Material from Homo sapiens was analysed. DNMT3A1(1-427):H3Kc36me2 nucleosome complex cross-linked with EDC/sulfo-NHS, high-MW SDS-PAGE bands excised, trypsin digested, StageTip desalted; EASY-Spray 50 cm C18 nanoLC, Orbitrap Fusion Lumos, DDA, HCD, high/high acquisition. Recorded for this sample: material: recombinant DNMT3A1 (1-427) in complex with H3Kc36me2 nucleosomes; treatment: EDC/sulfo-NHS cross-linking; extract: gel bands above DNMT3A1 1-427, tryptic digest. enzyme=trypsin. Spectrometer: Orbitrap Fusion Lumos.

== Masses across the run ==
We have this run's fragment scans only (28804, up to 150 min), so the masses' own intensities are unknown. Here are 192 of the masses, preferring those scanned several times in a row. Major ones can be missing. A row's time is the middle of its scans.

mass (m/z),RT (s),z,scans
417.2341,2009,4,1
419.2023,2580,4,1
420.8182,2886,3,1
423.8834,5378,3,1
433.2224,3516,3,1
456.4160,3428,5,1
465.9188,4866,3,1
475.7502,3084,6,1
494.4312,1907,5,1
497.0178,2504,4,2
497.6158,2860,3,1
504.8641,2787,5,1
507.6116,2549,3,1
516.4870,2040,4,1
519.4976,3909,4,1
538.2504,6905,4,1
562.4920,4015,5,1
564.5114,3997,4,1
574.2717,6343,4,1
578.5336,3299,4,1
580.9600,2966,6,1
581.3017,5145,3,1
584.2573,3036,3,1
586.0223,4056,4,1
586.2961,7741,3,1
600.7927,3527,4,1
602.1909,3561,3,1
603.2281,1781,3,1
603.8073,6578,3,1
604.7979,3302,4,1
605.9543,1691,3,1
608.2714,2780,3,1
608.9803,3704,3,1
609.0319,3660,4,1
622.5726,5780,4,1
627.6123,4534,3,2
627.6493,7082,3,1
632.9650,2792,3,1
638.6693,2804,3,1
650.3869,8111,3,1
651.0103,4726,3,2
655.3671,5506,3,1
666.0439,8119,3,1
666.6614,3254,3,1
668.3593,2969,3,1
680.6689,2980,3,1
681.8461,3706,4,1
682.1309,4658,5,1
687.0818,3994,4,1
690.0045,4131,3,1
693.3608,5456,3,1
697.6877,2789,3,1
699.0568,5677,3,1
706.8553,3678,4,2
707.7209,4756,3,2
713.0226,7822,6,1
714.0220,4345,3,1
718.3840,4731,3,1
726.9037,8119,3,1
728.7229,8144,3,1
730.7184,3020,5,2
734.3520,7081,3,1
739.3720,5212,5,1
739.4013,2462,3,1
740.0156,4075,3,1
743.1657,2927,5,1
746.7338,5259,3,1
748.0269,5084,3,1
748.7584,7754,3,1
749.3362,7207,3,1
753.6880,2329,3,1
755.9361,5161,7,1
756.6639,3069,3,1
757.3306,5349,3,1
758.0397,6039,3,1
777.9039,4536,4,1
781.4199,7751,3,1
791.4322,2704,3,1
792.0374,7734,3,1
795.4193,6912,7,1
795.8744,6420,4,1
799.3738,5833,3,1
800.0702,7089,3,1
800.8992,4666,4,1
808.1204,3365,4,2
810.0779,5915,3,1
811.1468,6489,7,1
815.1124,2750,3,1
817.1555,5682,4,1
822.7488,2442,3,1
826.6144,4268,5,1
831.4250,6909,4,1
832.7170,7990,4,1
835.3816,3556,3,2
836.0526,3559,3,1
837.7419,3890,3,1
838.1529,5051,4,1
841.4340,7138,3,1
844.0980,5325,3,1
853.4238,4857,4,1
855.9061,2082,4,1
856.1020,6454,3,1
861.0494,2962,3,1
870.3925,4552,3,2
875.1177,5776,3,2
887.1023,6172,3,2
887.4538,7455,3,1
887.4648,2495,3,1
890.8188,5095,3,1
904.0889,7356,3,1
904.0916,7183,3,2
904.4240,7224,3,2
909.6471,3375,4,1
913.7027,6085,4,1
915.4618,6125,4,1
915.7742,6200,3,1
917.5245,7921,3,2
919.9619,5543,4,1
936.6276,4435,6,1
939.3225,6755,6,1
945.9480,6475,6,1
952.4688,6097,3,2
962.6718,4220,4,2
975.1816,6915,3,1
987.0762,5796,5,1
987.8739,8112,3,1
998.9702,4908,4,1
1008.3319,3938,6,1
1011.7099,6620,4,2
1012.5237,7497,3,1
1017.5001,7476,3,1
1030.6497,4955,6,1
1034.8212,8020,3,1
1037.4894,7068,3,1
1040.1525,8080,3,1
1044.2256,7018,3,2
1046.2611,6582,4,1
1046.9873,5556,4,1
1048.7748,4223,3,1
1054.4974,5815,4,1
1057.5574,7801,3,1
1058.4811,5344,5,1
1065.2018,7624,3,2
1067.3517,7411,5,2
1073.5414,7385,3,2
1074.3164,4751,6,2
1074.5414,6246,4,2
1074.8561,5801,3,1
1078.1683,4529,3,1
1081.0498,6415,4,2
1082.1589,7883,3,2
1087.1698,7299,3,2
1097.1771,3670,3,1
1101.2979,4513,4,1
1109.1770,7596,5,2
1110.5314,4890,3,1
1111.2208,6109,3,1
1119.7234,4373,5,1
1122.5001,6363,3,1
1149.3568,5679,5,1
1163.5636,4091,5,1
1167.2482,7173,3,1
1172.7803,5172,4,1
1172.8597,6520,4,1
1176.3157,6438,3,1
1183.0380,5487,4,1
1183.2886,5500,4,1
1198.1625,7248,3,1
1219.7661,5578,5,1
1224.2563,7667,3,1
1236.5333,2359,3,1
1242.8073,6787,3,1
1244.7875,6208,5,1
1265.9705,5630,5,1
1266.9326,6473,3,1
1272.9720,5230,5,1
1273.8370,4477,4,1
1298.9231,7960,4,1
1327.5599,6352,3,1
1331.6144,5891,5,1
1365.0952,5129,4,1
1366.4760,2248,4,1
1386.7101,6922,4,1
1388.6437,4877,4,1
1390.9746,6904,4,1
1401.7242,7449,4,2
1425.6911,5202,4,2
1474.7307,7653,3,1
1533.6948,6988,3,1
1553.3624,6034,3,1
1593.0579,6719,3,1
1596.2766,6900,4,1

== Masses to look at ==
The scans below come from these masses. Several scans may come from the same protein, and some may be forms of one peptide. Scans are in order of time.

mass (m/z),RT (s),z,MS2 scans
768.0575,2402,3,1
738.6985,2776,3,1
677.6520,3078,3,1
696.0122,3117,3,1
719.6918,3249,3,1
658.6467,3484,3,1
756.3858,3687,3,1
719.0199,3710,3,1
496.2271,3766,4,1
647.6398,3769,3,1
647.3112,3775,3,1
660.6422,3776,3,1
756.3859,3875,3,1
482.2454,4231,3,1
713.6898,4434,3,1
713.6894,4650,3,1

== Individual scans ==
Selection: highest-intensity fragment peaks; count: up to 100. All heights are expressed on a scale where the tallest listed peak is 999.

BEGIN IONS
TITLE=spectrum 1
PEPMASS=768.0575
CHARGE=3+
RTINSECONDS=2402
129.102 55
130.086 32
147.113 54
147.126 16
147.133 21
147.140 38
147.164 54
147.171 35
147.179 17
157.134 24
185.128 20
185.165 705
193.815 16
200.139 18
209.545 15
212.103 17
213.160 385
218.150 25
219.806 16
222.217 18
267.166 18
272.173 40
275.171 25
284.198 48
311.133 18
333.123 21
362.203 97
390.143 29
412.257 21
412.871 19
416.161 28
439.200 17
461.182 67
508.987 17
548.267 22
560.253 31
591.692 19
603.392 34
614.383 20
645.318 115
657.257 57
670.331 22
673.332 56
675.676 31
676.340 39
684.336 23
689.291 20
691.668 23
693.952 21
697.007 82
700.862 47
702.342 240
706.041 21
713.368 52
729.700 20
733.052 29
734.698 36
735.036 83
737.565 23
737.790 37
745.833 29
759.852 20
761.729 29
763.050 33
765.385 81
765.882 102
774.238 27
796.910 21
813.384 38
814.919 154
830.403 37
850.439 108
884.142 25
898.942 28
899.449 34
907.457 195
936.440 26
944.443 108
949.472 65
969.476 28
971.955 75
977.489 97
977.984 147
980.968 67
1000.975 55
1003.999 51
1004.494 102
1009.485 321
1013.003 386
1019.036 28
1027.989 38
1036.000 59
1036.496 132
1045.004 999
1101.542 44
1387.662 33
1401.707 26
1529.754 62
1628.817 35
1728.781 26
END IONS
Explained peaks:
| m/z | ion |
|---|---|
| 147.113 | y1 +K |
| 275.171 | y2 +Q |
| 362.203 | y3 +S |
| 548.267 | y5 +GE |
| 645.318 | y6 +P |
| 702.342 | y7 +G |
| 830.403 | y8 +Q |
| 944.443 | y9 +N |
| 200.139 | b2 +KA |
| 129.102 | y1-H2O |
| 130.086 | y1-NH3 |
| 684.336 | y7-H2O |
Possible peptides:
1. KAKVIAGM[Oxidation]NAVEENQGPGESQK via the M+1 peak (90%)

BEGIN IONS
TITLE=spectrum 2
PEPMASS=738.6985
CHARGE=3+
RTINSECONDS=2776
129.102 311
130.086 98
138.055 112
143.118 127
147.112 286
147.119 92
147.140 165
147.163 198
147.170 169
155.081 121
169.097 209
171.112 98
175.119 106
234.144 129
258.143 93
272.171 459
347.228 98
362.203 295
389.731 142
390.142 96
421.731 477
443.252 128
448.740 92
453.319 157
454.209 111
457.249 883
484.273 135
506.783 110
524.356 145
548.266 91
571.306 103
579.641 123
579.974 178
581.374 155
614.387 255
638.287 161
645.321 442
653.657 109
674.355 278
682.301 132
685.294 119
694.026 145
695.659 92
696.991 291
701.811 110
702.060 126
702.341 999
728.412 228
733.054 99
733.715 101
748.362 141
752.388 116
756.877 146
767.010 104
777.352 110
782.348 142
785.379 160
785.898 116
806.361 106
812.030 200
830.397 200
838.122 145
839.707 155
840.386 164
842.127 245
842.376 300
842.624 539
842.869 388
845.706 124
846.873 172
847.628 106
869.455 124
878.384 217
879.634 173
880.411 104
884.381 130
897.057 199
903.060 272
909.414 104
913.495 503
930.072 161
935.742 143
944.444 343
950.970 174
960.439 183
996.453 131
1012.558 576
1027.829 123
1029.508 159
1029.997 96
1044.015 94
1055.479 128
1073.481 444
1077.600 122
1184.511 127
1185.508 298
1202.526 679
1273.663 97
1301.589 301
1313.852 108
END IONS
Explained peaks:
| m/z | ion |
|---|---|
| 147.112 | y1 +K |
| 362.203 | y3 +SQ |
| 548.266 | y5 +GE |
| 645.321 | y6 +P |
| 702.341 | y7 +G |
| 830.397 | y8 +Q |
| 944.444 | y9 +N |
| 1073.481 | y10 +E |
| 1202.526 | y11 +E |
| 1301.589 | y12 +V |
| 728.412 | b7 |
| 421.731 | b8 2+ +N |
| 913.495 | b9 +A |
| 457.249 | b9 2+ |
| 1012.558 | b10 +V |
| 506.783 | b10 2+ |
| 571.306 | b11 2+ +E |
| 756.877 | b14 2+ +ENQ |
| 785.379 | b15 2+ +G |
| 129.102 | y1-H2O |
| 130.086 | y1-NH3 |
| 258.143 | y2-NH3 |
| 1055.479 | y10-H2O |
| 1184.511 | y11-H2O |
| 1185.508 | y11-NH3 |
| 448.740 | b9-NH3 2+ |
| 748.362 | b14-NH3 2+ |
| 143.118 | int. AV-CO |
| 155.081 | int. GP |
| 171.112 | int. AV |
Possible peptides:
1. AK[Carbamidomethyl]VIAGMNAVEENQGPGESQK (50%)
2. AKVIAGM[Carbamidomethyl]NAVEENQGPGESQK (15%)
The peaks do not settle the modification site.

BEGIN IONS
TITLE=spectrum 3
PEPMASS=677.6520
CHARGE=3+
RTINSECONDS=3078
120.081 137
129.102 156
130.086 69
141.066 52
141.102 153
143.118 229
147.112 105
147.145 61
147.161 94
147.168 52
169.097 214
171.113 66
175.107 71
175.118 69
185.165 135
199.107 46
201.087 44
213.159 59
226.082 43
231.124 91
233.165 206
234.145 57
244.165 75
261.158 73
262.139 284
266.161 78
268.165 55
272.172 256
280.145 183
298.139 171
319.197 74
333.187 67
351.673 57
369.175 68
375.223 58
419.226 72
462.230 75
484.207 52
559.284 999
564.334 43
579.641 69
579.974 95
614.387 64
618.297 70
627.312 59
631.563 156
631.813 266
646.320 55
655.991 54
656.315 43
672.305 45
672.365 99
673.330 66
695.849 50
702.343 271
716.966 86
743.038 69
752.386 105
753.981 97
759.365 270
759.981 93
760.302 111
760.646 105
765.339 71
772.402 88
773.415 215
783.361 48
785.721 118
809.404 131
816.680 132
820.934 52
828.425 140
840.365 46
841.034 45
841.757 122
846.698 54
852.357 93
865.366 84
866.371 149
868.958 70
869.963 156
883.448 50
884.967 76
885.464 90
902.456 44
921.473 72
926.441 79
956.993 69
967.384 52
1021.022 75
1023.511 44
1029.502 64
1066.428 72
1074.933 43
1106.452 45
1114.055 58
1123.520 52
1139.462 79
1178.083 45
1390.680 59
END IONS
Explained peaks: -
Possible peptides: none found

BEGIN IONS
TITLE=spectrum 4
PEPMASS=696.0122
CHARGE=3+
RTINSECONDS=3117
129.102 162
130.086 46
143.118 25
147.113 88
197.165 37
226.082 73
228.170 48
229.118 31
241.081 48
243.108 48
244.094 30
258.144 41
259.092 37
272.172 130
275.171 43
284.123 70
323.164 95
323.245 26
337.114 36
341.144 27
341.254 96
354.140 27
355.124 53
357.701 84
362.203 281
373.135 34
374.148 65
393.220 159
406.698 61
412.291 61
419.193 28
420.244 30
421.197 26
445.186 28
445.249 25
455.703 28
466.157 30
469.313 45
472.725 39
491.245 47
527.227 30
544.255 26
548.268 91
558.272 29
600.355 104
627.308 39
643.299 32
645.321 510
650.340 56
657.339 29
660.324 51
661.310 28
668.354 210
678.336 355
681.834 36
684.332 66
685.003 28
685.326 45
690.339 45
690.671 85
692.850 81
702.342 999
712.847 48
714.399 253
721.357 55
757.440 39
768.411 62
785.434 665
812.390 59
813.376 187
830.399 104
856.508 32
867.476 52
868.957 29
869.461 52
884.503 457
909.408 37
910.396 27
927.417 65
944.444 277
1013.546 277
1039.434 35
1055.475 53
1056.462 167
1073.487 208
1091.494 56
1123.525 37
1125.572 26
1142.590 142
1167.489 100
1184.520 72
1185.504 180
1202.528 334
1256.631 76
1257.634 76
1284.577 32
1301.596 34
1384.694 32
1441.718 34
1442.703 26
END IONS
Explained peaks:
| m/z | ion |
|---|---|
| 147.113 | y1 +K |
| 275.171 | y2 +Q |
| 362.203 | y3 +S |
| 491.245 | y4 +E |
| 548.268 | y5 +G |
| 645.321 | y6 +P |
| 323.164 | y6 2+ |
| 702.342 | y7 +G |
| 830.399 | y8 +Q |
| 944.444 | y9 +N |
| 472.725 | y9 2+ |
| 1073.487 | y10 +E |
| 1202.528 | y11 +E |
| 1301.596 | y12 +V |
| 228.170 | b2 +KV |
| 341.254 | b3 +I |
| 412.291 | b4 +A |
| 469.313 | b5 +G |
| 600.355 | b6 +M |
| 714.399 | b7 +N |
| 357.701 | b7 2+ |
| 785.434 | b8 +A |
| 393.220 | b8 2+ |
| 884.503 | b9 +V |
| 1013.546 | b10 +E |
| 1142.590 | b11 +E |
| 1256.631 | b12 +N |
| 1384.694 | b13 +Q |
| 692.850 | b13 2+ |
| 1441.718 | b14 +G |
| 721.357 | b14 2+ |
| 129.102 | y1-H2O |
| 130.086 | y1-NH3 |
| 258.144 | y2-NH3 |
| 627.308 | y6-H2O |
| 684.332 | y7-H2O |
| 812.390 | y8-H2O |
| 813.376 | y8-NH3 |
| 406.698 | y8-H2O 2+ |
| 927.417 | y9-NH3 |
| 1055.475 | y10-H2O |
| 1056.462 | y10-NH3 |
| 1184.520 | y11-H2O |
| 1185.504 | y11-NH3 |
| 1284.577 | y12-NH3 |
| 323.245 | b3-H2O |
| 768.411 | b8-NH3 |
| 867.476 | b9-NH3 |
| 712.847 | b14-NH3 2+ |
| 757.440 | a8 |
| 856.508 | a9 |
| 690.339 | prec-NH3 3+ |
| 226.082 | int. EN-H2O |
| 229.118 | int. VE |
| 241.081 | int. EE-H2O |
| 243.108 | int. NQ |
| 244.094 | int. EN |
| 259.092 | int. EE |
| 284.123 | int. PGE |
| 341.144 | int. GPGE |
| 355.124 | int. EEN-H2O |
| 373.135 | int. EEN |
| 374.148 | int. AGMN |
| 690.671 | prec-NH3 3+ 13C |
| 1257.634 | b12 13C |
Possible peptides:
1. KVIAGMNAVEENQGPGESQK (99%)

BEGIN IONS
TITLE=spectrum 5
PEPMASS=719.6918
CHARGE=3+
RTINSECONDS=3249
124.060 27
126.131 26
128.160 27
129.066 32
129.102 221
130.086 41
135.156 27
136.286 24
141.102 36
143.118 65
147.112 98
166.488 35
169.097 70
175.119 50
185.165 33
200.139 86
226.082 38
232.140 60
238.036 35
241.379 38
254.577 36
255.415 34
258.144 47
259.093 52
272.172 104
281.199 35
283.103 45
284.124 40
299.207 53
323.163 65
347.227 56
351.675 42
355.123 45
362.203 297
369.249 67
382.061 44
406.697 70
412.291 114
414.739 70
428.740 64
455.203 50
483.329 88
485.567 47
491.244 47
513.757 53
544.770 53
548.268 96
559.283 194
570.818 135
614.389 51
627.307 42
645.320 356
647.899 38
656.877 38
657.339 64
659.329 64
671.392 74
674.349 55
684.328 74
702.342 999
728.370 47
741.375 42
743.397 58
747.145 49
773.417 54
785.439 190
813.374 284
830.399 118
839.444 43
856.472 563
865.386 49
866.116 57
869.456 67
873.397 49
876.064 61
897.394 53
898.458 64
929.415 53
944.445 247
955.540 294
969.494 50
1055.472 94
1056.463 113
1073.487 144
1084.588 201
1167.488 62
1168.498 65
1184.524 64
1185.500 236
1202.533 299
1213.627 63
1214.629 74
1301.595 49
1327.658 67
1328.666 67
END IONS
Relative to scan 4, this peptide measures about 71.04 Da heavier. The peaks in common include that scan's y6, y6 2+, y7, y8, y9, y10, y11 and y12. Shifted by that mass: that scan's b2 to 299.207 (b3 here), b3 to 412.291 (b4 here), b4 to 483.329 (b5 here), b6 to 671.392 (b7 here), b7 to 785.439 (b8 here).
Explained peaks:
| m/z | ion |
|---|---|
| 147.112 | y1 +K |
| 362.203 | y3 +SQ |
| 491.244 | y4 +E |
| 548.268 | y5 +G |
| 645.320 | y6 +P |
| 323.163 | y6 2+ |
| 702.342 | y7 +G |
| 351.675 | y7 2+ |
| 830.399 | y8 +Q |
| 944.445 | y9 +N |
| 1073.487 | y10 +E |
| 1202.533 | y11 +E |
| 1301.595 | y12 +V |
| 873.397 | y17 2+ |
| 200.139 | b2 +AK |
| 299.207 | b3 +V |
| 412.291 | b4 +I |
| 483.329 | b5 +A |
| 671.392 | b7 +GM |
| 785.439 | b8 +N |
| 856.472 | b9 +A |
| 428.740 | b9 2+ |
| 955.540 | b10 +V |
| 1084.588 | b11 +E |
| 1213.627 | b12 +E |
| 1327.658 | b13 +N |
| 728.370 | b14 2+ +Q |
| 129.102 | y1-H2O |
| 130.086 | y1-NH3 |
| 258.144 | y2-NH3 |
| 627.307 | y6-H2O |
| 684.328 | y7-H2O |
| 813.374 | y8-NH3 |
| 406.697 | y8-H2O 2+ |
| 1055.472 | y10-H2O |
| 1056.463 | y10-NH3 |
| 1184.524 | y11-H2O |
| 1185.500 | y11-NH3 |
| 281.199 | b3-H2O |
| 141.102 | b3-H2O 2+ |
| 839.444 | b9-NH3 |
| 129.066 | int. AG |
| 259.093 | int. EE |
| 284.124 | int. PGE |
| 1214.629 | b12 13C |
| 1328.666 | b13 13C |
Possible peptides:
1. AKVIAGMNAVEENQGPGESQK (99%)

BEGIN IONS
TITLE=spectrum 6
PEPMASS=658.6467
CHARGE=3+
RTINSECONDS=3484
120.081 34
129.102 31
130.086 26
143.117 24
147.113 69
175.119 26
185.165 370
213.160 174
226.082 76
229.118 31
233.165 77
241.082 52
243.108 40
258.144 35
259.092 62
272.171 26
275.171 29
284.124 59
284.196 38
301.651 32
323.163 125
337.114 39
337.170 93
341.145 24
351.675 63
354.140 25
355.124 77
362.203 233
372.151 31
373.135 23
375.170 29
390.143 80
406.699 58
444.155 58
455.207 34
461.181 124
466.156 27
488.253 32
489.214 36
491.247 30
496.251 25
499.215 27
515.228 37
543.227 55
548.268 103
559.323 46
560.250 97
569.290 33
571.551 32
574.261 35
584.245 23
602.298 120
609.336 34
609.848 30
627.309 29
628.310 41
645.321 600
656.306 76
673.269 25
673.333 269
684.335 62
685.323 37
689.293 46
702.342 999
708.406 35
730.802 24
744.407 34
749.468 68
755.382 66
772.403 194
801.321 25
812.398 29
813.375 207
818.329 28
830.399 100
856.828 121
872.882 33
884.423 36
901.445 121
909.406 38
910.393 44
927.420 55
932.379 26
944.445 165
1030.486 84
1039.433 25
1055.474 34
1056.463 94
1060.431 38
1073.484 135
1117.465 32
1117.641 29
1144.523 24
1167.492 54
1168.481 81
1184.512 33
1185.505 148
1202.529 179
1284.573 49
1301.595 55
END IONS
Relative to scan 4, the neutral mass is about 112.10 Da lighter. Recurring here: that scan's y6, y6 2+, y7, y8, y9, y10, y11 and y12. Moved by the same mass: scan 4's b6 to 488.253 (b5 here), b7 to 602.298 (b6 here), b8 to 673.333 (b7 here), b9 to 772.403 (b8 here), b10 to 901.445 (b9 here).
Explained peaks:
| m/z | ion |
|---|---|
| 147.113 | y1 +K |
| 275.171 | y2 +Q |
| 362.203 | y3 +S |
| 491.247 | y4 +E |
| 548.268 | y5 +G |
| 645.321 | y6 +P |
| 323.163 | y6 2+ |
| 702.342 | y7 +G |
| 351.675 | y7 2+ |
| 830.399 | y8 +Q |
| 944.445 | y9 +N |
| 1073.484 | y10 +E |
| 1202.529 | y11 +E |
| 1301.595 | y12 +V |
| 213.160 | b2 +VI |
| 284.196 | b3 +A |
| 488.253 | b5 +GM[Oxidation] |
| 602.298 | b6 +N |
| 673.333 | b7 +A |
| 772.403 | b8 +V |
| 901.445 | b9 +E |
| 1030.486 | b10 +E |
| 1144.523 | b11 +N |
| 129.102 | y1-H2O |
| 130.086 | y1-NH3 |
| 258.144 | y2-NH3 |
| 627.309 | y6-H2O |
| 684.335 | y7-H2O |
| 813.375 | y8-NH3 |
| 406.699 | y8-H2O 2+ |
| 927.420 | y9-NH3 |
| 1055.474 | y10-H2O |
| 1056.463 | y10-NH3 |
| 1184.512 | y11-H2O |
| 1185.505 | y11-NH3 |
| 1284.573 | y12-NH3 |
| 872.882 | y17-NH3 2+ |
| 609.336 | b7-CH4SO |
| 656.306 | b7-NH3 |
| 708.406 | b8-CH4SO |
| 755.382 | b8-NH3 |
| 884.423 | b9-NH3 |
| 185.165 | a2 |
| 744.407 | a8 |
| 229.118 | int. VE |
| 241.082 | int. EE-H2O |
| 243.108 | int. NQ |
| 259.092 | int. EE |
| 284.124 | int. PGE |
| 341.145 | int. GPGE |
| 354.140 | int. ENQ-H2O |
| 355.124 | int. EEN-H2O |
| 372.151 | int. ENQ |
| 373.135 | int. EEN |
| 390.143 | int. AGM[Oxidation]N |
| 499.215 | int. PGESQ |
Possible peptides:
1. VIAGM[Oxidation]NAVEENQGPGESQK (99%)

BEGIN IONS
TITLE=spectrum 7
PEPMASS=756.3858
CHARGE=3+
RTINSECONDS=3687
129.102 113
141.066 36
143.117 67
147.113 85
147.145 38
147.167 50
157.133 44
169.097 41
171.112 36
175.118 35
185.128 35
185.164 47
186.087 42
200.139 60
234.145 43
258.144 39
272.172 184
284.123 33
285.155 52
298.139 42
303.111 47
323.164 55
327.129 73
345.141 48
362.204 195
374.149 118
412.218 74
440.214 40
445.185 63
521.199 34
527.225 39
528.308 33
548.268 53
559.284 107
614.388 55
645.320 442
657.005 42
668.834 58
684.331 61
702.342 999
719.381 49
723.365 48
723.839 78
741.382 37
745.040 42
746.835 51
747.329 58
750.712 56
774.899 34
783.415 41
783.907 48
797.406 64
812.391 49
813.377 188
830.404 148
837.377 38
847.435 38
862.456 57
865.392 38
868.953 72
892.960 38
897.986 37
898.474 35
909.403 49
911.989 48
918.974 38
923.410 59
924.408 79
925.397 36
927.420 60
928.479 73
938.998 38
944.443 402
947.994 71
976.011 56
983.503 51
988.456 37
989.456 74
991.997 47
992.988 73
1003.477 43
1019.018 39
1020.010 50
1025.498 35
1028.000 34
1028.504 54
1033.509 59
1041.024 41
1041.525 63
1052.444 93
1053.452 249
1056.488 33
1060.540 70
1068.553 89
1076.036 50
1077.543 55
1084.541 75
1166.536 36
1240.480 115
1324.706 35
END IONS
Explained peaks:
| m/z | ion |
|---|---|
| 147.113 | y1 +K |
| 362.204 | y3 +SQ |
| 548.268 | y5 +GE |
| 645.320 | y6 +P |
| 323.164 | y6 2+ |
| 702.342 | y7 +G |
| 830.404 | y8 +Q |
| 944.443 | y9 +N |
| 200.139 | b2 +KA |
| 719.381 | b14 2+ |
| 783.415 | b15 2+ +Q |
| 129.102 | y1-H2O |
| 258.144 | y2-NH3 |
| 684.331 | y7-H2O |
| 812.391 | y8-H2O |
| 813.377 | y8-NH3 |
| 927.420 | y9-NH3 |
| 1025.498 | y20-H2O 2+ |
| 774.899 | b15-NH3 2+ |
| 750.712 | prec-NH3 3+ |
| 284.123 | int. PGE |
| 285.155 | int. NAV |
| 303.111 | int. GMN |
| 327.129 | int. ESQ-H2O |
| 345.141 | int. ESQ |
| 374.149 | int. AGMN |
Possible peptides:
1. KAKVIAGMNAVE[Dehydrated]ENQGPGESQK (20%)
2. KAKVIAGMNAVEE[Dehydrated]NQGPGESQK (15%)
The peaks do not settle the modification site.

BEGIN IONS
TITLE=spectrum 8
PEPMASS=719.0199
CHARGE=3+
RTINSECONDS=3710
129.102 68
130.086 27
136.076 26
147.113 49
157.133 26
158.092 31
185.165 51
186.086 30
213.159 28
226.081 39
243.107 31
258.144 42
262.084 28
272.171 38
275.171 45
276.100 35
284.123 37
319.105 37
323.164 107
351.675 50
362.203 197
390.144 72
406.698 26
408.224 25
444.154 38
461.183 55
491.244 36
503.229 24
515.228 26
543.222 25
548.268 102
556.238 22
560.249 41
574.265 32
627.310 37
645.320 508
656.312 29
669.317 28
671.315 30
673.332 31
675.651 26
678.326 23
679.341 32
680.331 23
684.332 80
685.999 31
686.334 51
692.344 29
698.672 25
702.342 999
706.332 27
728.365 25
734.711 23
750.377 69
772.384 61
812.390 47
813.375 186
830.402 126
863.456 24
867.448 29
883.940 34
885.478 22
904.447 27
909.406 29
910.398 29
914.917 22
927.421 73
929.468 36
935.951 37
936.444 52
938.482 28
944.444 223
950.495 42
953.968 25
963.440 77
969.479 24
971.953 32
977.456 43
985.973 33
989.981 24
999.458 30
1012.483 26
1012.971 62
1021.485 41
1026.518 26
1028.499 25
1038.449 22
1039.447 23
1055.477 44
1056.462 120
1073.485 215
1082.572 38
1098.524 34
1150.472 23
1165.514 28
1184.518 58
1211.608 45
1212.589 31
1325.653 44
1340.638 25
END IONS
Explained peaks:
| m/z | ion |
|---|---|
| 147.113 | y1 +K |
| 275.171 | y2 +Q |
| 362.203 | y3 +S |
| 491.244 | y4 +E |
| 548.268 | y5 +G |
| 645.320 | y6 +P |
| 323.164 | y6 2+ |
| 702.342 | y7 +G |
| 351.675 | y7 2+ |
| 830.402 | y8 +Q |
| 944.444 | y9 +N |
| 1073.485 | y10 +E |
| 1184.518 | y11 +E[Dehydrated] |
| 1082.572 | b11 |
| 1211.608 | b12 +E |
| 1325.653 | b13 +N |
| 129.102 | y1-H2O |
| 130.086 | y1-NH3 |
| 258.144 | y2-NH3 |
| 627.310 | y6-H2O |
| 684.332 | y7-H2O |
| 812.390 | y8-H2O |
| 813.375 | y8-NH3 |
| 406.698 | y8-H2O 2+ |
| 927.421 | y9-NH3 |
| 1055.477 | y10-H2O |
| 1056.462 | y10-NH3 |
| 158.092 | int. NA-CO |
| 185.165 | int. VI-CO |
| 186.086 | int. NA |
| 213.159 | int. VI |
| 243.107 | int. NQ |
| 262.084 | int. M[Oxidation]N |
| 276.100 | int. AGM[Oxidation] |
| 284.123 | int. PGE |
| 319.105 | int. GM[Oxidation]N |
| 390.144 | int. AGM[Oxidation]N |
Possible peptides:
1. AKVIAGM[Oxidation]NAVE[Dehydrated]ENQGPGESQK (35%)

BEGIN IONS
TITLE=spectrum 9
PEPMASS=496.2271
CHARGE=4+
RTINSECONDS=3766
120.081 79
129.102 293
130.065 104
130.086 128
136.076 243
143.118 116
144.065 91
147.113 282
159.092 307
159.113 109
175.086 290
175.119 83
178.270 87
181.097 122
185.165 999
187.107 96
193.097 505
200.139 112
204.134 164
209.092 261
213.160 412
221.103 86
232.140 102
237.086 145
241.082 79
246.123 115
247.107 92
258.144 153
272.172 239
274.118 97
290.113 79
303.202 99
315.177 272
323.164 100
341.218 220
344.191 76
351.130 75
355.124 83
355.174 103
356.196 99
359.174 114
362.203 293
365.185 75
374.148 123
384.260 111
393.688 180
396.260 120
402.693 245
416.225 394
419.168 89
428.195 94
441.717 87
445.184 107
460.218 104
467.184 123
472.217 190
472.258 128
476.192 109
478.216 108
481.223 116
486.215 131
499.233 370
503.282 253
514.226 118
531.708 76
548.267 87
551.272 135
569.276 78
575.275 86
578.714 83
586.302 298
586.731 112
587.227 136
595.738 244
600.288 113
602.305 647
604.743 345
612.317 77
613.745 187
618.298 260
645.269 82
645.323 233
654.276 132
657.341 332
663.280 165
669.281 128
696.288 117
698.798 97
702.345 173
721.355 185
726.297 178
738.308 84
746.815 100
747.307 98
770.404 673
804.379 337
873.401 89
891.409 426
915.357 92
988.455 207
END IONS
Against scan 6, the neutral mass is about 7.96 Da heavier. Recurring here: that scan's b2, y1, y3, y5, y6, y6 2+ and y7.
Explained peaks:
| m/z | ion |
|---|---|
| 147.113 | y1 +K |
| 362.203 | y3 +SQ |
| 548.267 | y5 +GE |
| 645.323 | y6 +P |
| 323.164 | y6 2+ |
| 702.345 | y7 +G |
| 613.745 | y11 2+ |
| 663.280 | y12 2+ +V |
| 698.798 | y13 2+ +A |
| 213.160 | b2 +VI |
| 341.218 | b4 +AG |
| 472.258 | b5 +M |
| 586.302 | b6 +N |
| 657.341 | b7 +A |
| 129.102 | y1-H2O |
| 130.086 | y1-NH3 |
| 258.144 | y2-NH3 |
| 344.191 | y3-H2O |
| 604.743 | y11-H2O 2+ |
| 654.276 | y12-H2O 2+ |
| 746.815 | y14-H2O 2+ |
| 747.307 | y14-NH3 2+ |
| 569.276 | b6-NH3 |
| 185.165 | a2 |
| 374.148 | int. AGMN |
Possible peptides:
1. VIAGMNAVEENQGPGESQK + an aluminium ion in place of three protons (+23.958 Da) (site open) (90%)

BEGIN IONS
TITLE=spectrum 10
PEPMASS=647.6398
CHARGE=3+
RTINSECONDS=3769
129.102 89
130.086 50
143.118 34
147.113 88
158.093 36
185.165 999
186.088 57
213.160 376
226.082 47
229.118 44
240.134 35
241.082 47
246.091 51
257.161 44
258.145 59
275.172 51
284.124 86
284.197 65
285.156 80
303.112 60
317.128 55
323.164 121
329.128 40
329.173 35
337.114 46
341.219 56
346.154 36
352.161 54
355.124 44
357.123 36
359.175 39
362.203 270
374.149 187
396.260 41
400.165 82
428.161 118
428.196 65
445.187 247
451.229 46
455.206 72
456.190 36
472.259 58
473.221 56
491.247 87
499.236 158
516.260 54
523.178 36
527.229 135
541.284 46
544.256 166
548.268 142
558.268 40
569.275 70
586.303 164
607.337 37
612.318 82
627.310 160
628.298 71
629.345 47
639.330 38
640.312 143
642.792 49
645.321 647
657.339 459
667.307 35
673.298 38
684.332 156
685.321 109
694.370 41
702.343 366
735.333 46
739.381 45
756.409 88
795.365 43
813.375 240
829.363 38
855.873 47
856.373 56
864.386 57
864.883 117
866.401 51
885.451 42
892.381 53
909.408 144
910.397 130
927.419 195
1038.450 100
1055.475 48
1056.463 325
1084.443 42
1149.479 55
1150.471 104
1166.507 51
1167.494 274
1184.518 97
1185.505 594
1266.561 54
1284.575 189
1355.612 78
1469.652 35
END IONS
Compared with scan 6, this peptide measures about 33.02 Da lighter. The peaks in common include scan 6's y1, y2, y3, y4, y5, y6, y6 2+ and y7.
Explained peaks:
| m/z | ion |
|---|---|
| 147.113 | y1 +K |
| 275.172 | y2 +Q |
| 362.203 | y3 +S |
| 491.247 | y4 +E |
| 548.268 | y5 +G |
| 645.321 | y6 +P |
| 323.164 | y6 2+ |
| 702.343 | y7 +G |
| 813.375 | y8 +Q[Ammonia-loss] |
| 927.419 | y9 +N |
| 1056.463 | y10 +E |
| 1185.505 | y11 +E |
| 1284.575 | y12 +V |
| 642.792 | y12 2+ |
| 1355.612 | y13 +A |
| 1469.652 | y14 +N |
| 735.333 | y14 2+ |
| 829.363 | y16 2+ +GM |
| 864.883 | y17 2+ +A |
| 213.160 | b2 +VI |
| 284.197 | b3 +A |
| 341.219 | b4 +G |
| 472.259 | b5 +M |
| 586.303 | b6 +N |
| 657.339 | b7 +A |
| 756.409 | b8 +V |
| 885.451 | b9 +E |
| 129.102 | y1-H2O |
| 130.086 | y1-NH3 |
| 257.161 | y2-H2O |
| 258.145 | y2-NH3 |
| 627.310 | y6-H2O |
| 628.298 | y6-NH3 |
| 684.332 | y7-H2O |
| 685.321 | y7-NH3 |
| 795.365 | y8-H2O |
| 909.408 | y9-H2O |
| 910.397 | y9-NH3 |
| 455.206 | y9-H2O 2+ |
| 1038.450 | y10-H2O |
| 1167.494 | y11-H2O |
| 1266.561 | y12-H2O |
| 855.873 | y17-H2O 2+ |
| 856.373 | y17-NH3 2+ |
| 569.275 | b6-NH3 |
| 639.330 | b7-H2O |
| 640.312 | b7-NH3 |
| 739.381 | b8-NH3 |
| 185.165 | a2 |
| 629.345 | a7 |
| 158.093 | int. NA-CO |
| 186.088 | int. NA |
| 226.082 | int. NQ[Ammonia-loss] |
| 229.118 | int. VE |
| 246.091 | int. MN |
| 284.124 | int. PGE |
| 285.156 | int. NAV |
| 303.112 | int. GMN |
| 317.128 | int. MNA |
| 337.114 | int. ENQ[Ammonia-loss]-H2O |
| 355.124 | int. ENQ[Ammonia-loss] |
| 374.149 | int. AGMN |
Possible peptides:
1. VIAGMNAVEENQ[Ammonia-loss]GPGESQK (70%)
2. VIAGMNAVEEN[Ammonia-loss]QGPGESQK (5%)
The peaks do not settle the modification site.

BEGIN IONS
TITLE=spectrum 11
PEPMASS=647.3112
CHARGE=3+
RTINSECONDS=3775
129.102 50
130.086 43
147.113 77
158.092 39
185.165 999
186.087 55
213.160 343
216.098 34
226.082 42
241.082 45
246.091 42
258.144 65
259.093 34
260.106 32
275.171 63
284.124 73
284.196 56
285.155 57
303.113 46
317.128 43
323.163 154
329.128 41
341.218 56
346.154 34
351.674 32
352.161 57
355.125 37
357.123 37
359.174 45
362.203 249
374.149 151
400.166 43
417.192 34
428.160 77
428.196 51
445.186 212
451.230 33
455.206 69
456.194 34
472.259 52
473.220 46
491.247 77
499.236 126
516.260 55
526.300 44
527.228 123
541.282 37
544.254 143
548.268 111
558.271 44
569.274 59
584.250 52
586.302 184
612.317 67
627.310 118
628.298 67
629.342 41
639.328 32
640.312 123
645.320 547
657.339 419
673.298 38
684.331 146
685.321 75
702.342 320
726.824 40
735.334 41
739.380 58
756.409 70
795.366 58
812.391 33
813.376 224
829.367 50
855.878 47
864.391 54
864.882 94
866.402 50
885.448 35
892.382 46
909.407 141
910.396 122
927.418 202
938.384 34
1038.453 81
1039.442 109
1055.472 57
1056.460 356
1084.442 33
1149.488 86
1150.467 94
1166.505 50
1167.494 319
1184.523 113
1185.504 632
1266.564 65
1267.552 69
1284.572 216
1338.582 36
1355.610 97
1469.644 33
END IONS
Relative to scan 6, this peptide measures about 34.01 Da lighter. The peaks in common include that scan's y2, y3, y4, y5, y6, y6 2+, y7 and y7 2+.
Explained peaks:
| m/z | ion |
|---|---|
| 147.113 | y1 +K |
| 275.171 | y2 +Q |
| 362.203 | y3 +S |
| 491.247 | y4 +E |
| 548.268 | y5 +G |
| 645.320 | y6 +P |
| 323.163 | y6 2+ |
| 702.342 | y7 +G |
| 351.674 | y7 2+ |
| 1055.472 | y10 +E[Dehydrated]NQ |
| 1184.523 | y11 +E |
| 864.391 | y17 2+ |
| 213.160 | b2 +VI |
| 284.196 | b3 +A |
| 341.218 | b4 +G |
| 472.259 | b5 +M |
| 586.302 | b6 +N |
| 657.339 | b7 +A |
| 756.409 | b8 +V |
| 885.448 | b9 +E |
| 129.102 | y1-H2O |
| 130.086 | y1-NH3 |
| 258.144 | y2-NH3 |
| 627.310 | y6-H2O |
| 628.298 | y6-NH3 |
| 684.331 | y7-H2O |
| 685.321 | y7-NH3 |
| 812.391 | y8-H2O |
| 813.376 | y8-NH3 |
| 927.418 | y9-NH3 |
| 1038.453 | y10-NH3 |
| 1166.505 | y11-H2O |
| 1167.494 | y11-NH3 |
| 584.250 | y11-NH3 2+ |
| 1266.564 | y12-NH3 |
| 855.878 | y17-NH3 2+ |
| 569.274 | b6-NH3 |
| 639.328 | b7-H2O |
| 640.312 | b7-NH3 |
| 739.380 | b8-NH3 |
| 185.165 | a2 |
| 629.342 | a7 |
| 158.092 | int. NA-CO |
| 186.087 | int. NA |
| 216.098 | int. SQ |
| 226.082 | int. E[Dehydrated]N |
| 241.082 | int. EE[Dehydrated] |
| 246.091 | int. MN |
| 260.106 | int. AGM |
| 284.124 | int. PGE |
| 285.155 | int. NAV |
| 303.113 | int. GMN |
| 317.128 | int. MNA |
| 355.125 | int. EE[Dehydrated]N |
| 374.149 | int. AGMN |
Possible peptides:
1. VIAGMNAVEE[Dehydrated]NQGPGESQK (85%)

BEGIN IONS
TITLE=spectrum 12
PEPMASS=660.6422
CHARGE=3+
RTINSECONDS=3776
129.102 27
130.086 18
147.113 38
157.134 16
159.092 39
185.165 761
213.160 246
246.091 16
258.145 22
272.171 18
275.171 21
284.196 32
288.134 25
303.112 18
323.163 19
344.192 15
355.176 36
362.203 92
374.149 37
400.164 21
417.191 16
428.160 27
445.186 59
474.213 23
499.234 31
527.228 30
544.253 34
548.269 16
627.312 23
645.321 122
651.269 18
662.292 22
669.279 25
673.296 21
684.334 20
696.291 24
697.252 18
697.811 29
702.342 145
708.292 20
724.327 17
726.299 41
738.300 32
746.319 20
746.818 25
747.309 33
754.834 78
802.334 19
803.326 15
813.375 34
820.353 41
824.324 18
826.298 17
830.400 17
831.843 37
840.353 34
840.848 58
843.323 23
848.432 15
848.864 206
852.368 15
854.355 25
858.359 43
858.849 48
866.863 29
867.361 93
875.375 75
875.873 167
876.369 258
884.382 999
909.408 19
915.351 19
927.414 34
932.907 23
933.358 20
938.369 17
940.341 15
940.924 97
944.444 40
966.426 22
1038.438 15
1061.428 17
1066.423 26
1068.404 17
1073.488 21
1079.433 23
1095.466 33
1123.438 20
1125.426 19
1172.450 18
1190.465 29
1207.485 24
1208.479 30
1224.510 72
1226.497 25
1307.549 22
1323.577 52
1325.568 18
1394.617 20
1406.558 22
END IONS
Against scan 9, this peptide measures about 1.97 Da lighter. The peaks in common include that scan's b2, y1, y3, y5, y6, y6 2+ and y7. Moved by the same mass, divided by the ion's charge: scan 9's y12 2+ to 662.292, y13 2+ to 697.811.
Explained peaks:
| m/z | ion |
|---|---|
| 147.113 | y1 +K |
| 275.171 | y2 +Q |
| 362.203 | y3 +S |
| 548.269 | y5 +GE |
| 645.321 | y6 +P |
| 323.163 | y6 2+ |
| 702.342 | y7 +G |
| 830.400 | y8 +Q |
| 944.444 | y9 +N |
| 1095.466 | y10 +E[Cation:Na] |
| 1224.510 | y11 +E |
| 1323.577 | y12 +V |
| 662.292 | y12 2+ |
| 1394.617 | y13 +A |
| 697.811 | y13 2+ |
| 754.834 | y14 2+ +N |
| 820.353 | y15 2+ +M |
| 848.864 | y16 2+ +G |
| 884.382 | y17 2+ +A |
| 940.924 | y18 2+ +I |
| 213.160 | b2 +VI |
| 284.196 | b3 +A |
| 129.102 | y1-H2O |
| 130.086 | y1-NH3 |
| 258.145 | y2-NH3 |
| 344.192 | y3-H2O |
| 627.312 | y6-H2O |
| 684.334 | y7-H2O |
| 813.375 | y8-NH3 |
| 927.414 | y9-NH3 |
| 1207.485 | y11-NH3 |
| 746.319 | y14-NH3 2+ |
| 840.353 | y16-NH3 2+ |
| 875.375 | y17-H2O 2+ |
| 875.873 | y17-NH3 2+ |
| 185.165 | a2 |
| 246.091 | int. MN |
| 303.112 | int. GMN |
| 374.149 | int. AGMN |
| 746.818 | y14-NH3 2+ 13C |
| 840.848 | y16-NH3 2+ 13C |
| 876.369 | y17-NH3 2+ 13C |
| 1208.479 | y11-NH3 13C |
Possible peptides:
1. VIAGMNAVEENQGPGESQK plus a sodium ion in place of a proton (+21.982 Da), site not determined (90%)

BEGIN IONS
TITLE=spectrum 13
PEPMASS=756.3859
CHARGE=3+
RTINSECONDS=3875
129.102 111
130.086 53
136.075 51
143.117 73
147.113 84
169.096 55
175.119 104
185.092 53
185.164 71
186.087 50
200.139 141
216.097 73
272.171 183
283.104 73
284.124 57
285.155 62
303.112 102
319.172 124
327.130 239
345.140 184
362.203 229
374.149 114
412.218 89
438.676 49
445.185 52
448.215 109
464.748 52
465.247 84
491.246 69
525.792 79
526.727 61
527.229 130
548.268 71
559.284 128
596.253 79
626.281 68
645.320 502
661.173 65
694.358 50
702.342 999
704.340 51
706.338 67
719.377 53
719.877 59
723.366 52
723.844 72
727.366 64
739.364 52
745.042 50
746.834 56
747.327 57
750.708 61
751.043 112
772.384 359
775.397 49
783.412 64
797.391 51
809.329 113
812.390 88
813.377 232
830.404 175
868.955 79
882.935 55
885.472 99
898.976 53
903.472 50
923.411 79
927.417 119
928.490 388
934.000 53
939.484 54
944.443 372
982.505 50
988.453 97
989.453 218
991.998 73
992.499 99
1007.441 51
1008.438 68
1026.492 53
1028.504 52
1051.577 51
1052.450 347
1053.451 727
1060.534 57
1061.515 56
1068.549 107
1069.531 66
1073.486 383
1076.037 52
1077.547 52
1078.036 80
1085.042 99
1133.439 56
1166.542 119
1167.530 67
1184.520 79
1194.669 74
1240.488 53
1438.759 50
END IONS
Relative to scan 11, the neutral mass is about 327.22 Da heavier. Shared peaks include that scan's y1, y3, y4, y5, y6, y7 and y11.
Explained peaks:
| m/z | ion |
|---|---|
| 147.113 | y1 +K |
| 362.203 | y3 +SQ |
| 491.246 | y4 +E |
| 548.268 | y5 +G |
| 645.320 | y6 +P |
| 702.342 | y7 +G |
| 830.404 | y8 +Q |
| 944.443 | y9 +N |
| 1073.486 | y10 +E |
| 1184.520 | y11 +E[Dehydrated] |
| 200.139 | b2 +KA |
| 1194.669 | b12 |
| 719.377 | b14 2+ +EN |
| 783.412 | b15 2+ +Q |
| 129.102 | y1-H2O |
| 130.086 | y1-NH3 |
| 812.390 | y8-H2O |
| 813.377 | y8-NH3 |
| 927.417 | y9-NH3 |
| 1061.515 | y21-NH3 2+ |
| 750.708 | prec-NH3 3+ |
| 284.124 | int. PGE |
| 285.155 | int. NAV |
| 303.112 | int. GMN |
| 327.130 | int. ESQ-H2O |
| 345.140 | int. ESQ |
| 374.149 | int. AGMN |
| 719.877 | b14 2+ 13C |
| 751.043 | prec-NH3 3+ 13C |
Possible peptides:
1. KAKVIAGMNAVE[Dehydrated]ENQGPGESQK (75%)

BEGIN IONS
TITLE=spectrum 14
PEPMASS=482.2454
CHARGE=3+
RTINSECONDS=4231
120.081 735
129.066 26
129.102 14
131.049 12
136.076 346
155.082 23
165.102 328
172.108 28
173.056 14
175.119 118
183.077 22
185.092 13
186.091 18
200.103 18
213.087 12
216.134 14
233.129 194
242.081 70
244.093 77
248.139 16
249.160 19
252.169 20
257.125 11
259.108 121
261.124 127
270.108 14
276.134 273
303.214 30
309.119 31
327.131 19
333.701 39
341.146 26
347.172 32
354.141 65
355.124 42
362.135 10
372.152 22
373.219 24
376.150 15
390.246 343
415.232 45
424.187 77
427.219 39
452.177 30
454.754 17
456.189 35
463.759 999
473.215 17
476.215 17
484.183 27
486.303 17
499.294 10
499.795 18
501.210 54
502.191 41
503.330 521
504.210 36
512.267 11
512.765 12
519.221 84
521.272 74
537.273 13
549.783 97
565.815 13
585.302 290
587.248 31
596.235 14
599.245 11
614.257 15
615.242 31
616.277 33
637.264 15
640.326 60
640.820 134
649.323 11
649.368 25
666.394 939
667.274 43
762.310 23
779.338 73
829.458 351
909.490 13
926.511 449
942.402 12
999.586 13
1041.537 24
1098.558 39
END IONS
Explained peaks:
| m/z | ion |
|---|---|
| 175.119 | y1 +R |
| 303.214 | y2 +K |
| 390.246 | y3 +S |
| 503.330 | y4 +I |
| 252.169 | y4 2+ |
| 666.394 | y5 +Y |
| 333.701 | y5 2+ |
| 829.458 | y6 +Y |
| 415.232 | y6 2+ |
| 926.511 | y7 +P |
| 463.759 | y7 2+ |
| 1041.537 | y8 +D |
| 521.272 | y8 2+ |
| 1098.558 | y9 +G |
| 549.783 | y9 2+ |
| 585.302 | y10 2+ +A |
| 276.134 | b2 +FQ |
| 347.172 | b3 +A |
| 519.221 | b5 +GD |
| 616.277 | b6 +P |
| 779.338 | b7 +Y |
| 942.402 | b8 +Y |
| 373.219 | y3-NH3 |
| 486.303 | y4-NH3 |
| 649.368 | y5-NH3 |
| 909.490 | y7-NH3 |
| 454.754 | y7-H2O 2+ |
| 512.267 | y8-H2O 2+ |
| 640.326 | y11-H2O 2+ |
| 640.820 | y11-NH3 2+ |
| 259.108 | b2-NH3 |
| 501.210 | b5-H2O |
| 502.191 | b5-NH3 |
| 599.245 | b6-NH3 |
| 762.310 | b7-NH3 |
| 248.139 | a2 |
| 129.066 | int. AG |
| 172.108 | int. QA-CO |
| 173.056 | int. GD |
| 185.092 | int. DP-CO |
| 200.103 | int. QA |
| 213.087 | int. DP |
| 216.134 | int. SK |
| 233.129 | int. PY-CO |
| 244.093 | int. AGD |
| 257.125 | int. QAG |
| 261.124 | int. PY |
| 270.108 | int. GDP |
| 341.146 | int. AGDP |
| 372.152 | int. QAGD |
| 376.150 | int. DPY |
| 424.187 | int. PYY |
| 537.273 | int. PYYI |
| 120.081 | imm F |
| 136.076 | imm Y |
| 512.765 | y8-H2O 2+ 13C |
Possible peptides:
1. FQAGDPYYISKR (99%)

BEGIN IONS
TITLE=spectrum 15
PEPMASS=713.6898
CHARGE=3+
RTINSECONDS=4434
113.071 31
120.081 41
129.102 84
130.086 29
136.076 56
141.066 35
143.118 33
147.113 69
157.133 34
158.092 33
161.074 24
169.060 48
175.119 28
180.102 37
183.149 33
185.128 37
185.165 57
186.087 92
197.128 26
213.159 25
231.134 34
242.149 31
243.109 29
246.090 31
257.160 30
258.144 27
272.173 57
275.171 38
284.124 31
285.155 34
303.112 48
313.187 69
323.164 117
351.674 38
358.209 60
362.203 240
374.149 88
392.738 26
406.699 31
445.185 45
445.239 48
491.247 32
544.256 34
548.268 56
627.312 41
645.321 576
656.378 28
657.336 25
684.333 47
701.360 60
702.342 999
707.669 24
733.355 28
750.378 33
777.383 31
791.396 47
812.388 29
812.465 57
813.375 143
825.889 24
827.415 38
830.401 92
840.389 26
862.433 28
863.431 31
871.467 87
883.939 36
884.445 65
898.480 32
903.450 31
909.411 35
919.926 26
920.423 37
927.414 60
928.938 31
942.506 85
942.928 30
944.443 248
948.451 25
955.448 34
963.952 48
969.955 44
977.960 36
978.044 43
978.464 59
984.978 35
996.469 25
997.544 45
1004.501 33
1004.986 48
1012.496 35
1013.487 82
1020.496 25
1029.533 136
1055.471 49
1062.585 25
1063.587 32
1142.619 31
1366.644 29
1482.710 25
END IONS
Explained peaks:
| m/z | ion |
|---|---|
| 147.113 | y1 +K |
| 275.171 | y2 +Q |
| 362.203 | y3 +S |
| 491.247 | y4 +E |
| 548.268 | y5 +G |
| 645.321 | y6 +P |
| 323.164 | y6 2+ |
| 702.342 | y7 +G |
| 351.674 | y7 2+ |
| 830.401 | y8 +Q |
| 944.443 | y9 +N |
| 1055.471 | y10 +E[Dehydrated] |
| 129.102 | y1-H2O |
| 130.086 | y1-NH3 |
| 257.160 | y2-H2O |
| 258.144 | y2-NH3 |
| 627.312 | y6-H2O |
| 684.333 | y7-H2O |
| 812.388 | y8-H2O |
| 813.375 | y8-NH3 |
| 406.699 | y8-H2O 2+ |
| 927.414 | y9-NH3 |
| 157.133 | int. IA-CO |
| 158.092 | int. NA-CO |
| 185.128 | int. IA |
| 185.165 | int. VI-CO |
| 186.087 | int. NA |
| 213.159 | int. VI |
| 242.149 | int. IAG |
| 243.109 | int. NQ |
| 246.090 | int. MN |
| 284.124 | int. PGE |
| 285.155 | int. NAV |
| 303.112 | int. GMN |
| 374.149 | int. AGMN |
Possible peptides:
1. AKVIAGMNAVEE[Dehydrated]NQGPGESQK (25%)
2. AKVIAGMNAVE[Dehydrated]ENQGPGESQK (5%)
The peaks do not settle the modification site.

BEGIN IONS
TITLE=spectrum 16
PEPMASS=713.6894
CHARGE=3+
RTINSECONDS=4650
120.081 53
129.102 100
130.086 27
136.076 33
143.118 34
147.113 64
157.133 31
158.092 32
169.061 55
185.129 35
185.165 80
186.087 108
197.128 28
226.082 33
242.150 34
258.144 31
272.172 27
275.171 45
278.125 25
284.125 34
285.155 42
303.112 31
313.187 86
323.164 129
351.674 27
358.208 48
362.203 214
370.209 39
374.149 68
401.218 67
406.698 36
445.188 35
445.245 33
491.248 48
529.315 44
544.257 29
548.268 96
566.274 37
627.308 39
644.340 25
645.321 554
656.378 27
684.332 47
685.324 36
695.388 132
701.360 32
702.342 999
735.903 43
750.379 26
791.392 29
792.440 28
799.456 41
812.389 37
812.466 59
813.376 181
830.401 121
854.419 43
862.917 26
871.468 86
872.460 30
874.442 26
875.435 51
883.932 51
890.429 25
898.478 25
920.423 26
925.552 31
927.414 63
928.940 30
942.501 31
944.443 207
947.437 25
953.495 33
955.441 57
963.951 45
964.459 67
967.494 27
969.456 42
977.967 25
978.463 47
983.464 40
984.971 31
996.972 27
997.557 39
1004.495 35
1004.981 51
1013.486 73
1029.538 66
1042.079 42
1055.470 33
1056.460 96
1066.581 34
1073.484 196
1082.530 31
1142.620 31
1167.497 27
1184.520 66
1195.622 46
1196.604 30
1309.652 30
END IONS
Explained peaks:
| m/z | ion |
|---|---|
| 147.113 | y1 +K |
| 275.171 | y2 +Q |
| 362.203 | y3 +S |
| 491.248 | y4 +E |
| 548.268 | y5 +G |
| 645.321 | y6 +P |
| 323.164 | y6 2+ |
| 702.342 | y7 +G |
| 351.674 | y7 2+ |
| 830.401 | y8 +Q |
| 944.443 | y9 +N |
| 1073.484 | y10 +E |
| 1184.520 | y11 +E[Dehydrated] |
| 1066.581 | b11 |
| 1195.622 | b12 +E |
| 1309.652 | b13 +N |
| 996.972 | b20 2+ |
| 129.102 | y1-H2O |
| 130.086 | y1-NH3 |
| 258.144 | y2-NH3 |
| 627.308 | y6-H2O |
| 684.332 | y7-H2O |
| 812.389 | y8-H2O |
| 813.376 | y8-NH3 |
| 406.698 | y8-H2O 2+ |
| 927.414 | y9-NH3 |
| 1055.470 | y10-H2O |
| 1056.460 | y10-NH3 |
| 1167.497 | y11-NH3 |
| 157.133 | int. IA-CO |
| 158.092 | int. NA-CO |
| 185.129 | int. IA |
| 186.087 | int. NA |
| 242.150 | int. IAG |
| 284.125 | int. PGE |
| 285.155 | int. NAV |
| 303.112 | int. GMN |
| 374.149 | int. AGMN |
Possible peptides:
1. AKVIAGMNAVE[Dehydrated]ENQGPGESQK (40%)

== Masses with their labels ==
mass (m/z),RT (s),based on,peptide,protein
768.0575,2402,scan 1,KAKVIAGM[Oxidation]NAVEENQGPGESQK via the M+1 peak,DNMT3A
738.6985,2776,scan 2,AK[Carbamidomethyl]VIAGMNAVEENQGPGESQK (uncertain),"DNMT3A, if the peptide is right"
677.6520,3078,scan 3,no label,-
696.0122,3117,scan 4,KVIAGMNAVEENQGPGESQK,DNMT3A
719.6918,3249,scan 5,AKVIAGMNAVEENQGPGESQK,DNMT3A
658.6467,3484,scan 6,VIAGM[Oxidation]NAVEENQGPGESQK,DNMT3A
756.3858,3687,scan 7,KAKVIAGMNAVE[Dehydrated]ENQGPGESQK (only a guess),"DNMT3A, if the peptide is right"
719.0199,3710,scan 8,AKVIAGM[Oxidation]NAVE[Dehydrated]ENQGPGESQK (only a guess),"DNMT3A, if the peptide is right"
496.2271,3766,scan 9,VIAGMNAVEENQGPGESQK with an aluminium ion in place of three protons (+23.958 Da); the site is not settled,DNMT3A
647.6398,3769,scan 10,VIAGMNAVEENQ[Ammonia-loss]GPGESQK (uncertain),"DNMT3A, if the peptide is right"
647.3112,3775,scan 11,VIAGMNAVEE[Dehydrated]NQGPGESQK,DNMT3A
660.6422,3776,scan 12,"VIAGMNAVEENQGPGESQK plus a sodium ion in place of a proton (+21.982 Da), site not determined",DNMT3A
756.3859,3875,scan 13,KAKVIAGMNAVE[Dehydrated]ENQGPGESQK (uncertain),"DNMT3A, if the peptide is right"
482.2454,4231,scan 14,FQAGDPYYISKR,DNMT3A
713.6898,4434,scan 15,AKVIAGMNAVEE[Dehydrated]NQGPGESQK (only a guess),"DNMT3A, if the peptide is right"
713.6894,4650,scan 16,AKVIAGMNAVE[Dehydrated]ENQGPGESQK (only a guess),"DNMT3A, if the peptide is right"

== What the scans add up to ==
- Scans 1, 4, 5, 6, 9, 11, 12 and 14: 5 peptides of DNA (cytosine-5)-methyltransferase 3A (DNMT3A, Q9Y6K1). These scans cover residues 190-201 and 217-238 of its 912 residues. Scans 2, 7, 8, 10, 13, 15 and 16 may belong here too.